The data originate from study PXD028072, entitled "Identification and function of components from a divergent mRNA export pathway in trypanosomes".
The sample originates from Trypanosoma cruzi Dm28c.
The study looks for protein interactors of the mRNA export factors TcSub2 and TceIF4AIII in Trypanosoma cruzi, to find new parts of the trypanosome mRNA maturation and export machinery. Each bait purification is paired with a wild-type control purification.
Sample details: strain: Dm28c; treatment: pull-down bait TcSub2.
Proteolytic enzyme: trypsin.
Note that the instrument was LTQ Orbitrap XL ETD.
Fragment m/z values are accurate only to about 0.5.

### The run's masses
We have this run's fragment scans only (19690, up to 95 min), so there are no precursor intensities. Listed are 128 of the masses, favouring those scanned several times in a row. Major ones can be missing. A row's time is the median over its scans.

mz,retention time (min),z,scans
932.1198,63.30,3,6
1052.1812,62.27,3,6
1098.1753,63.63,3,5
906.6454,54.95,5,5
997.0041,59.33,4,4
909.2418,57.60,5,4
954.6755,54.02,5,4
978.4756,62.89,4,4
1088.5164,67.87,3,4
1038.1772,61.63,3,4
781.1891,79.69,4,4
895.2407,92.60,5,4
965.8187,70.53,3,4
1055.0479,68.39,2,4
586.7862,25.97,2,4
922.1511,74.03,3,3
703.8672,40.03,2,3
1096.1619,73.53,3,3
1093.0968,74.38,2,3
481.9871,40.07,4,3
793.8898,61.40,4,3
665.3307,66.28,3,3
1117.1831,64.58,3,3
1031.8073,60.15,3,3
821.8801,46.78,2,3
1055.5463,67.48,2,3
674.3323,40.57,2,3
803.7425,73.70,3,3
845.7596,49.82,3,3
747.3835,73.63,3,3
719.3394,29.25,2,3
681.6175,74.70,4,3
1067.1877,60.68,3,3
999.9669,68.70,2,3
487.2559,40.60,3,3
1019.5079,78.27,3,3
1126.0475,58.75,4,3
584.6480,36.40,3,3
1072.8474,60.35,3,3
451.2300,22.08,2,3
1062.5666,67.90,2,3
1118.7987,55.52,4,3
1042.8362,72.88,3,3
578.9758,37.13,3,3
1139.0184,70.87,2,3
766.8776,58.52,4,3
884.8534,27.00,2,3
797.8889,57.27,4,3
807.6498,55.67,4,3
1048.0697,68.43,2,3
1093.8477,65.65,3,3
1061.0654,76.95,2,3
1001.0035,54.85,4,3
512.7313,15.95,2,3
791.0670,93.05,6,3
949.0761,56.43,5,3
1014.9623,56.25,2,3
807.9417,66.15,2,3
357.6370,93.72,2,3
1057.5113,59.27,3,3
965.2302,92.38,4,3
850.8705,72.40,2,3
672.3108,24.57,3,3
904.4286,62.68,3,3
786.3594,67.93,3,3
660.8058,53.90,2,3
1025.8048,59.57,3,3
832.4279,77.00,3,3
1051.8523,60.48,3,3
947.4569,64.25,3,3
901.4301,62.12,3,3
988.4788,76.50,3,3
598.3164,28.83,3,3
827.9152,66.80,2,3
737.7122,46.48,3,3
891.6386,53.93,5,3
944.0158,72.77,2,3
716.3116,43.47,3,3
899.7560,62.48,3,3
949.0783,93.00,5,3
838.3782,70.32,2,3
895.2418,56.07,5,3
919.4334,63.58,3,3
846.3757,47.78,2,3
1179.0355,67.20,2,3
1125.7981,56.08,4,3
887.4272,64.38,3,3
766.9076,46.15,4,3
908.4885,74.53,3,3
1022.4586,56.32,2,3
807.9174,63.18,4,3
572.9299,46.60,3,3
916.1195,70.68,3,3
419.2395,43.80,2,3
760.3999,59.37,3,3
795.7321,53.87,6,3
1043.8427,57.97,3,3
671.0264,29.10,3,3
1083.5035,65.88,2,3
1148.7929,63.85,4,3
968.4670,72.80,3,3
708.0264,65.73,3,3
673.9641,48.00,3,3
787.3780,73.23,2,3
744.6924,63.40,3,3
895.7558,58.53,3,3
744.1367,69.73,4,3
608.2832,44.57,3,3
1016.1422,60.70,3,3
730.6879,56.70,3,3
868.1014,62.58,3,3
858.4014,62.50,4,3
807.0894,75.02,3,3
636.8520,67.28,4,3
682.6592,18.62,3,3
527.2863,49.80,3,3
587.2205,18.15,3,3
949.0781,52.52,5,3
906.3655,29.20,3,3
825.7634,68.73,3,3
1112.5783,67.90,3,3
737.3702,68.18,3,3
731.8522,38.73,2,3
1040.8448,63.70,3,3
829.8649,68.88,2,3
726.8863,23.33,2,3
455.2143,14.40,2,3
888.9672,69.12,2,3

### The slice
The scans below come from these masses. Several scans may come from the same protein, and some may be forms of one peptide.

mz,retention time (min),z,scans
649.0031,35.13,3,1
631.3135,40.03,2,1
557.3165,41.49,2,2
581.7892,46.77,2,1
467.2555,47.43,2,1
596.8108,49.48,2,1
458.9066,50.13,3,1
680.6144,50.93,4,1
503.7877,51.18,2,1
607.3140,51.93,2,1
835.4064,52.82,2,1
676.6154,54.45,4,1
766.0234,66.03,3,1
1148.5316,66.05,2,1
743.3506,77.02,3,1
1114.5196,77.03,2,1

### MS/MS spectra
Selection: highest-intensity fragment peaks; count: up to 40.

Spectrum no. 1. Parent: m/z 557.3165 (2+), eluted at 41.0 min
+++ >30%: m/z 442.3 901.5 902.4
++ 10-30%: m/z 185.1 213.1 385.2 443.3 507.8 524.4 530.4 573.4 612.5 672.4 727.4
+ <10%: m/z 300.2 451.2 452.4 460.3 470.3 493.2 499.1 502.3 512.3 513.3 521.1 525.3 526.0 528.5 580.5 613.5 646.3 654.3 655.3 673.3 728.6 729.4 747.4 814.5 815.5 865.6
Peak labels:
m/z 385.2: y3
m/z 442.3: y4
m/z 612.5: y6
m/z 727.4: y7
m/z 814.5: y8
m/z 901.5: y9
m/z 507.8: y10^2
m/z 213.1: b2
m/z 300.2: b3
m/z 502.3: b5
m/z 573.4: b6
m/z 672.4: b7
m/z 729.4: b8
m/z 524.4: y5-NH3
m/z 654.3: b7-H2O
m/z 185.1: a2
m/z 443.3: y4+i
m/z 525.3: y5-NH3+i
m/z 613.5: y6+i
m/z 655.3: b7-H2O+i
m/z 673.3: b7+i
m/z 815.5: y8+i
m/z 902.4: y9+i
Candidate: VISSDAVGPLR - 0.99

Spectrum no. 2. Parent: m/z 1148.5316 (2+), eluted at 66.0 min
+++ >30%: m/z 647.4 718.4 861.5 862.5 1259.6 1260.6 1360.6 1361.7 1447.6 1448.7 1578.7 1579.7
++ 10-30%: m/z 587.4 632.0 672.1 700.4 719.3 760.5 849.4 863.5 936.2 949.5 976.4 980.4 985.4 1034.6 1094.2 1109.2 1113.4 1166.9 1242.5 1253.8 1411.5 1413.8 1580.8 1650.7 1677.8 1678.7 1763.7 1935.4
Peak labels:
m/z 647.4: y5
m/z 760.5: y6
m/z 861.5: y7
m/z 976.4: y8
m/z 1259.6: y11
m/z 1360.6: y12
m/z 1447.6: y13
m/z 1578.7: y14
m/z 1677.8: y15
m/z 718.4: b7
m/z 849.4: b8
m/z 1763.7: b17
m/z 1242.5: y11-NH3
m/z 700.4: b7-H2O
m/z 719.3: b7+i
m/z 862.5: y7+i
m/z 1260.6: y11+i
m/z 1361.7: y12+i
m/z 1448.7: y13+i
m/z 1579.7: y14+i
m/z 1678.7: y15+i
Candidate: AFDGDLVMSTDPADTLNNFPR - 0.99

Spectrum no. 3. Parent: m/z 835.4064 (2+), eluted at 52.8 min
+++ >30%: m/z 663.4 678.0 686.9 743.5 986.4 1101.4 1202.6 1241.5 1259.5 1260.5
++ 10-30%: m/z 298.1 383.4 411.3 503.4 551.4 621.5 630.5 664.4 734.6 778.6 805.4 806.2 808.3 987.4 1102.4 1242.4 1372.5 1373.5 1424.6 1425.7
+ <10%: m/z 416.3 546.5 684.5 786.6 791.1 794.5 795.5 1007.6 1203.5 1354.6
Peak labels:
m/z 416.3: y4
m/z 503.4: y5
m/z 663.4: y6
m/z 986.4: y8
m/z 1101.4: y9
m/z 1202.6: y10
m/z 1259.5: y11
m/z 630.5: y11^2
m/z 1372.5: y12
m/z 686.9: y12^2
m/z 743.5: y13^2
m/z 298.1: b3
m/z 411.3: b4
m/z 684.5: b7
m/z 1007.6: b9
m/z 1424.6: b13
m/z 808.3: y7-H2O
m/z 621.5: y11-H2O^2
m/z 1354.6: y12-H2O
m/z 678.0: y12-H2O^2
m/z 551.4: b6-H2O
m/z 383.4: a4
m/z 664.4: y6+i
m/z 987.4: y8+i
m/z 1102.4: y9+i
m/z 1203.5: y10+i
m/z 1260.5: y11+i
m/z 1373.5: y12+i
m/z 1425.7: b13+i
Candidate: IAILGTDC[+57.0215]YC[+57.0215]SGIAR - 0.99

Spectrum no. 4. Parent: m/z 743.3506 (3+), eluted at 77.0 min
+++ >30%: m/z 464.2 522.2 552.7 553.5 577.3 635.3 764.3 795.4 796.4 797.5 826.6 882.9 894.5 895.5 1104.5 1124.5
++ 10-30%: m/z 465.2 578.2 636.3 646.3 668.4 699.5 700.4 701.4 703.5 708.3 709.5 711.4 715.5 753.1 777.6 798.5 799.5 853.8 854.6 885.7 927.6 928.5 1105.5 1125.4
Peak labels:
m/z 464.2: y3
m/z 577.3: y4
m/z 795.4: y6
m/z 894.5: y7
m/z 1104.5: y9
m/z 552.7: y9^2
m/z 646.3: y11^2
m/z 797.5: y14^2
m/z 853.8: y15^2
m/z 927.6: y16^2
m/z 522.2: b4
m/z 635.3: b5
m/z 764.3: b6
m/z 1124.5: b10
m/z 753.1: b14^2
m/z 826.6: b15^2
m/z 882.9: b16^2
m/z 708.3: b13-H2O^2
m/z 465.2: y3+i
m/z 578.2: y4+i
m/z 636.3: b5+i
m/z 796.4: y6+i
m/z 895.5: y7+i
m/z 1105.5: y9+i
m/z 1125.4: b10+i
Candidate: DMQFIESSGEPIVAFLC[+57.0215]ER - 0.99

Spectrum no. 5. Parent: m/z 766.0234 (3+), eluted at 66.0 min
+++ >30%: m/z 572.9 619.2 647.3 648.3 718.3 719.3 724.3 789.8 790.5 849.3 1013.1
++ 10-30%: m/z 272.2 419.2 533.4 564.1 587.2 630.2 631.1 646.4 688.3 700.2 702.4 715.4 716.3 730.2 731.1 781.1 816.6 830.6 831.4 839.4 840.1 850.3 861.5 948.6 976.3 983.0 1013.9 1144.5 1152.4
The same neutral mass as scan 2, in a different charge state and at about the same time. Recurring here: that scan's b8, y5, y7 and y8.
Peak labels:
m/z 272.2: y2
m/z 419.2: y3
m/z 533.4: y4
m/z 647.3: y5
m/z 861.5: y7
m/z 976.3: y8
m/z 1144.5: y10
m/z 572.9: y10^2
m/z 724.3: y13^2
m/z 789.8: y14^2
m/z 839.4: y15^2
m/z 619.2: b6
m/z 849.3: b8
m/z 1152.4: b11
m/z 1013.1: b19^2
m/z 715.4: y13-H2O^2
m/z 700.2: b7-H2O
m/z 630.2: y11^2 or y5-NH3
m/z 718.3: b7 or b14^2
m/z 648.3: y5+i
m/z 850.3: b8+i
Candidate: AFDGDLVMSTDPADTLNNFPR - 0.99

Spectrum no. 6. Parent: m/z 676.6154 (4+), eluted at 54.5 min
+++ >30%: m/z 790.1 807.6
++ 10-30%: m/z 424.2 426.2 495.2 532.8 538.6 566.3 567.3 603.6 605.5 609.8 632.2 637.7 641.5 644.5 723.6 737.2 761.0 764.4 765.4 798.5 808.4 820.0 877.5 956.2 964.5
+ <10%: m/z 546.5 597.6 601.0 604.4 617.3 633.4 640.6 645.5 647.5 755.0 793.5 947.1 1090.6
Peak labels:
m/z 764.4: y7
m/z 877.5: y8
m/z 964.5: y9
m/z 723.6: y14^2
m/z 807.6: y16^2
m/z 956.2: y19^2
m/z 761.0: y23^3
m/z 424.2: b3
m/z 495.2: b4
m/z 566.3: b5
m/z 1090.6: b10
m/z 567.3: b5+i
m/z 765.4: y7+i
Candidate: [+42.0106]-MLHAAVKPSLPASGVTHSLVGQFSAR - 0.90

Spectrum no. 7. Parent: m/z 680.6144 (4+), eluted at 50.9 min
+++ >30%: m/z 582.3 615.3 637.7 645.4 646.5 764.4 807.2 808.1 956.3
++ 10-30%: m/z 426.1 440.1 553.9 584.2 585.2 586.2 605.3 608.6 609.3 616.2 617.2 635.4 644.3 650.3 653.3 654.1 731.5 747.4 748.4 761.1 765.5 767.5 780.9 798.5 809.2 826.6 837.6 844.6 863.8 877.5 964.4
Relative to scan 6, this peptide measures about 16.00 Da heavier. Recurring here: that scan's y7, y8, y9, y16^2 and y19^2. Moved by the same mass: scan 6's b3 to 440.1, b5 to 582.3.
Peak labels:
m/z 764.4: y7
m/z 877.5: y8
m/z 964.4: y9
m/z 807.2: y16^2
m/z 956.3: y19^2
m/z 440.1: b3
m/z 582.3: b5
m/z 553.9: b10^2
m/z 615.3: b18^3
m/z 637.7: y19^3 or b12^2
m/z 747.4: y7-NH3 or b22^3
Candidate: [+42.0106]-M[+15.9949]LHAAVKPSLPASGVTHSLVGQFSAR - 0.99

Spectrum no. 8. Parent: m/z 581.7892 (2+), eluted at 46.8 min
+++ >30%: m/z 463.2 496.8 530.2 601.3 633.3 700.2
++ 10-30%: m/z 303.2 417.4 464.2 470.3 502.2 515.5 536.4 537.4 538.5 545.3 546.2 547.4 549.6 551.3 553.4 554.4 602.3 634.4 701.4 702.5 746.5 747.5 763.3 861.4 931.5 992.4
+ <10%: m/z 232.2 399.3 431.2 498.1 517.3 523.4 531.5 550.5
Peak labels:
m/z 232.2: y2
m/z 303.2: y3
m/z 463.2: y4
m/z 633.3: y6
m/z 746.5: y7
m/z 861.4: y8
m/z 431.2: y8^2
m/z 992.4: y9
m/z 496.8: y9^2
m/z 546.2: y10^2
m/z 530.2: b5
m/z 601.3: b6
m/z 700.2: b7
m/z 931.5: b9
m/z 399.3: b4-H2O
m/z 502.2: a5
m/z 464.2: y4+i
m/z 602.3: b6+i
m/z 634.4: y6+i
m/z 701.4: b7+i
m/z 747.5: y7+i
Candidate: AVMDLAVC[+57.0215]AGR - 0.99

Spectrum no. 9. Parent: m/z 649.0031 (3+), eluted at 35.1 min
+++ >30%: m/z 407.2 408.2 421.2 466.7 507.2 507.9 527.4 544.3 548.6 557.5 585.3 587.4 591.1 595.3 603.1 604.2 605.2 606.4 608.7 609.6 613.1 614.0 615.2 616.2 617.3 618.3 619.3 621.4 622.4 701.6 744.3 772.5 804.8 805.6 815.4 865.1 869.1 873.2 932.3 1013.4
Peak labels:
m/z 544.3: y6
m/z 615.2: y7
m/z 744.3: y8
m/z 815.4: y9
m/z 1013.4: y11
m/z 507.2: y11^2
m/z 587.4: y12^2
m/z 873.2: y17^2
m/z 932.3: b8
m/z 701.6: b13^2
m/z 772.5: b15^2 or b7
Candidate: VTAHIHLC[+57.0215]PTAEAAASPAK - 0.90

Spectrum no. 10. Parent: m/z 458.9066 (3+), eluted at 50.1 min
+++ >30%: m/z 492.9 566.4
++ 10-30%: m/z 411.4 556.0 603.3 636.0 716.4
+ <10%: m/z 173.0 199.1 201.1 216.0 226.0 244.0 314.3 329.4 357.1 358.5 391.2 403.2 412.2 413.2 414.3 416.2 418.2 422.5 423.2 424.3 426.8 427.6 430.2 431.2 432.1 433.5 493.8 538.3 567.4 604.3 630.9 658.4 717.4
Peak labels:
m/z 416.2: y3
m/z 658.4: y5
m/z 411.4: y6^2
m/z 492.9: y7^2
m/z 566.4: y8^2
m/z 630.9: y9^2
m/z 244.0: b2
m/z 391.2: b3
m/z 216.0: a2
Candidate: NEFYYELLKR - 0.99

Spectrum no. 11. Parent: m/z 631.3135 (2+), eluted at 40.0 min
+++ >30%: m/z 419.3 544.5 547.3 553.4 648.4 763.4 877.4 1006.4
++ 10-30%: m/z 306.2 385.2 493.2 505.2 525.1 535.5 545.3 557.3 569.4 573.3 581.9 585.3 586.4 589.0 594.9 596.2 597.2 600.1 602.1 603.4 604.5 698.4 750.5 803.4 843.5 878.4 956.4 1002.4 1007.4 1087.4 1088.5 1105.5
Peak labels:
m/z 306.2: y2
m/z 419.3: y3
m/z 547.3: y4
m/z 648.4: y5
m/z 763.4: y6
m/z 877.4: y7
m/z 1006.4: y8
m/z 1105.5: y9
m/z 553.4: y9^2
m/z 385.2: b4
m/z 843.5: b8
m/z 956.4: b9
m/z 1087.4: b10
m/z 596.2: b6-H2O
m/z 698.4: b7-NH3
m/z 878.4: y7+i
m/z 1007.4: y8+i
Candidate: GVVENDTQLMR - 0.99

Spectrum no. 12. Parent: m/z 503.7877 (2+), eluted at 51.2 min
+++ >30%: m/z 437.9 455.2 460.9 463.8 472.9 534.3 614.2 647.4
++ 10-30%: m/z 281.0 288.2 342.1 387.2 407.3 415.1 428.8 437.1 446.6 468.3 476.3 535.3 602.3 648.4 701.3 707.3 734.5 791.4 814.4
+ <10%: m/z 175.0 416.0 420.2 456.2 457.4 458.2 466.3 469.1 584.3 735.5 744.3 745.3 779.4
Peak labels:
m/z 175.0: y1
m/z 288.2: y2
m/z 387.2: y3
m/z 534.3: y4
m/z 647.4: y5
m/z 734.5: y6
m/z 791.4: y7
m/z 437.9: y8-H2O^2
m/z 466.3: y9-H2O^2
m/z 342.1: b5-H2O
m/z 455.2: b6-H2O
m/z 602.3: b7-H2O
m/z 701.3: b8-H2O
m/z 814.4: b9-H2O
m/z 535.3: y4+i
m/z 648.4: y5+i
m/z 735.5: y6+i
Candidate: GGTGSLFVLR - 0.99

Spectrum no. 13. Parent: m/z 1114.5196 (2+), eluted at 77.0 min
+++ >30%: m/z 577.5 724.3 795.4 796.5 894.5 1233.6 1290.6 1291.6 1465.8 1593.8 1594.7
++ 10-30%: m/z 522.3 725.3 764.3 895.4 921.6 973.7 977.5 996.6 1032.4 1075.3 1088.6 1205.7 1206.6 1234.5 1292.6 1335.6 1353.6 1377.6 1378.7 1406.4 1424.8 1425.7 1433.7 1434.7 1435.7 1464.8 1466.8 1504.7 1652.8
The same neutral mass as scan 4, at another charge and at about the same time. The peaks in common include scan 4's b4, b6, y4, y6 and y7.
Peak labels:
m/z 577.5: y4
m/z 724.3: y5
m/z 795.4: y6
m/z 894.5: y7
m/z 1233.6: y10
m/z 1290.6: y11
m/z 1377.6: y12
m/z 1464.8: y13
m/z 1593.8: y14
m/z 522.3: b4
m/z 764.3: b6
m/z 1433.7: b13
m/z 1504.7: b14
m/z 977.5: b9-H2O
m/z 796.5: y6+i
m/z 895.4: y7+i
m/z 1234.5: y10+i
m/z 1378.7: y12+i
m/z 1434.7: b13+i
m/z 1594.7: y14+i
Candidate: DMQFIESSGEPIVAFLC[+57.0215]ER - 0.99

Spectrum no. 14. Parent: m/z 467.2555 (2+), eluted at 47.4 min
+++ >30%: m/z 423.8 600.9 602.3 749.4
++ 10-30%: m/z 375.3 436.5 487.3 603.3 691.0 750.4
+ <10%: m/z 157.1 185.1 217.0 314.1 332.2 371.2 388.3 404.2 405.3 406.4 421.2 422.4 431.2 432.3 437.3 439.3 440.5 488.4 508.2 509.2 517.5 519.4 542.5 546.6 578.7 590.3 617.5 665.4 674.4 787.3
Peak labels:
m/z 388.3: y3
m/z 487.3: y4
m/z 602.3: y5
m/z 749.4: y6
m/z 375.3: y6^2
m/z 423.8: y7^2
m/z 185.1: b2
m/z 332.2: b3
m/z 674.4: b6
m/z 787.3: b7
m/z 371.2: y3-NH3
m/z 314.1: b3-H2O
m/z 157.1: a2
m/z 488.4: y4+i
m/z 603.3: y5+i
m/z 750.4: y6+i
Candidate: SPFDVQLK - 0.99

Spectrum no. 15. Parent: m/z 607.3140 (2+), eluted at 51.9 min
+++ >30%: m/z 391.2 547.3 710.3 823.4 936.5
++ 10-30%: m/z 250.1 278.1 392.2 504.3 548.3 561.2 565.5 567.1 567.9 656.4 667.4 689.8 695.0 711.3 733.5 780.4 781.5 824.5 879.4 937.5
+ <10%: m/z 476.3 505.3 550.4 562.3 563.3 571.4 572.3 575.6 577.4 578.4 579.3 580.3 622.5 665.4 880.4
Peak labels:
m/z 547.3: y5
m/z 710.3: y6
m/z 823.4: y7
m/z 936.5: y8
m/z 550.4: y9^2
m/z 278.1: b2
m/z 391.2: b3
m/z 504.3: b4
m/z 667.4: b5
m/z 250.1: a2
m/z 476.3: a4
m/z 392.2: b3+i
m/z 505.3: b4+i
m/z 548.3: y5+i
m/z 711.3: y6+i
m/z 824.5: y7+i
m/z 937.5: y8+i
Candidate: NYLIYGDLSR - 0.99

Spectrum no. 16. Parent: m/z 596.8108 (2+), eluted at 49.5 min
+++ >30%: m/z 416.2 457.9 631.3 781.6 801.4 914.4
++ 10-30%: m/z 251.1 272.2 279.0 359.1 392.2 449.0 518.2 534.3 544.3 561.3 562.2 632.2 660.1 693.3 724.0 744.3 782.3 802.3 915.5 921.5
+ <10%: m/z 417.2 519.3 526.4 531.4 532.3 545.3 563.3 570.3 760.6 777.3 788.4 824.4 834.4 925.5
Peak labels:
m/z 272.2: y2
m/z 359.1: y3
m/z 416.2: y4
m/z 544.3: y5
m/z 631.3: y6
m/z 744.3: y7
m/z 801.4: y8
m/z 914.4: y9
m/z 457.9: y9^2
m/z 531.4: y10^2
m/z 279.0: b2
m/z 392.2: b3
m/z 562.2: b5
m/z 777.3: b7
m/z 834.4: b8
m/z 921.5: b9
m/z 526.4: y5-H2O
m/z 251.1: a2
m/z 534.3: a5
m/z 417.2: y4+i
m/z 545.3: y5+i
m/z 563.3: b5+i
m/z 632.2: y6+i
m/z 802.3: y8+i
m/z 915.5: y9+i
Candidate: MFLGLSQGSPR - 0.99

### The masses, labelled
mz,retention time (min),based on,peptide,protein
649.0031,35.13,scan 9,VTAHIHLC[+57.0215]PTAEAAASPAK,Arginine N-methyltransferase (V5BT47)
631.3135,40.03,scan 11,GVVENDTQLMR,Cleavage and polyadenylation specificity factor (V5BGQ0)
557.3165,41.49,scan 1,VISSDAVGPLR,Cleavage and polyadenylation specificity factor (V5BGQ0)
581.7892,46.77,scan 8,AVMDLAVC[+57.0215]AGR,Cleavage and polyadenylation specificity factor (V5BGQ0)
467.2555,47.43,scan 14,SPFDVQLK,Cleavage and polyadenylation specificity factor (V5BGQ0)
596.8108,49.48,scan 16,MFLGLSQGSPR,Cleavage and polyadenylation specificity factor (V5BGQ0)
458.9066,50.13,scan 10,NEFYYELLKR,Arginine N-methyltransferase (V5BT47)
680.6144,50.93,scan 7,[+42.0106]-M[+15.9949]LHAAVKPSLPASGVTHSLVGQFSAR,Cleavage and polyadenylation specificity factor (V5BGQ0)
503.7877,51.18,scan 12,GGTGSLFVLR,Cleavage and polyadenylation specificity factor (V5BGQ0)
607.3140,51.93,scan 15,NYLIYGDLSR,Cleavage and polyadenylation specificity factor (V5BGQ0)
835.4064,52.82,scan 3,IAILGTDC[+57.0215]YC[+57.0215]SGIAR,Cleavage and polyadenylation specificity factor (V5BGQ0)
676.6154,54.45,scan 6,[+42.0106]-MLHAAVKPSLPASGVTHSLVGQFSAR,Cleavage and polyadenylation specificity factor (V5BGQ0)
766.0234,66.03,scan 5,AFDGDLVMSTDPADTLNNFPR,Arginine N-methyltransferase (V5BT47)
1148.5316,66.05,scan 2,AFDGDLVMSTDPADTLNNFPR,Arginine N-methyltransferase (V5BT47)
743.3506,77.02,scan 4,DMQFIESSGEPIVAFLC[+57.0215]ER,Cleavage and polyadenylation specificity factor (V5BGQ0)
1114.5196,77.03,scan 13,DMQFIESSGEPIVAFLC[+57.0215]ER,Cleavage and polyadenylation specificity factor (V5BGQ0)

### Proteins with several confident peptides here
- Scans 1, 3, 4, 6, 7, 8, 11, 12, 13, 14, 15 and 16: 10 peptides of Cleavage and polyadenylation specificity factor (TCDM_04462, V5BGQ0). These scans cover residues 1-26, 255-273, 450-464, 561-581, 853-863, 896-906, 1029-1036, 1216-1225 and 1372-1382 of its 1436 residues.
- Scans 2, 5, 9 and 10: 3 peptides of Arginine N-methyltransferase (TCDM_01886, V5BT47). These scans cover residues 92-101, 316-336 and 377-395 of its 439 residues.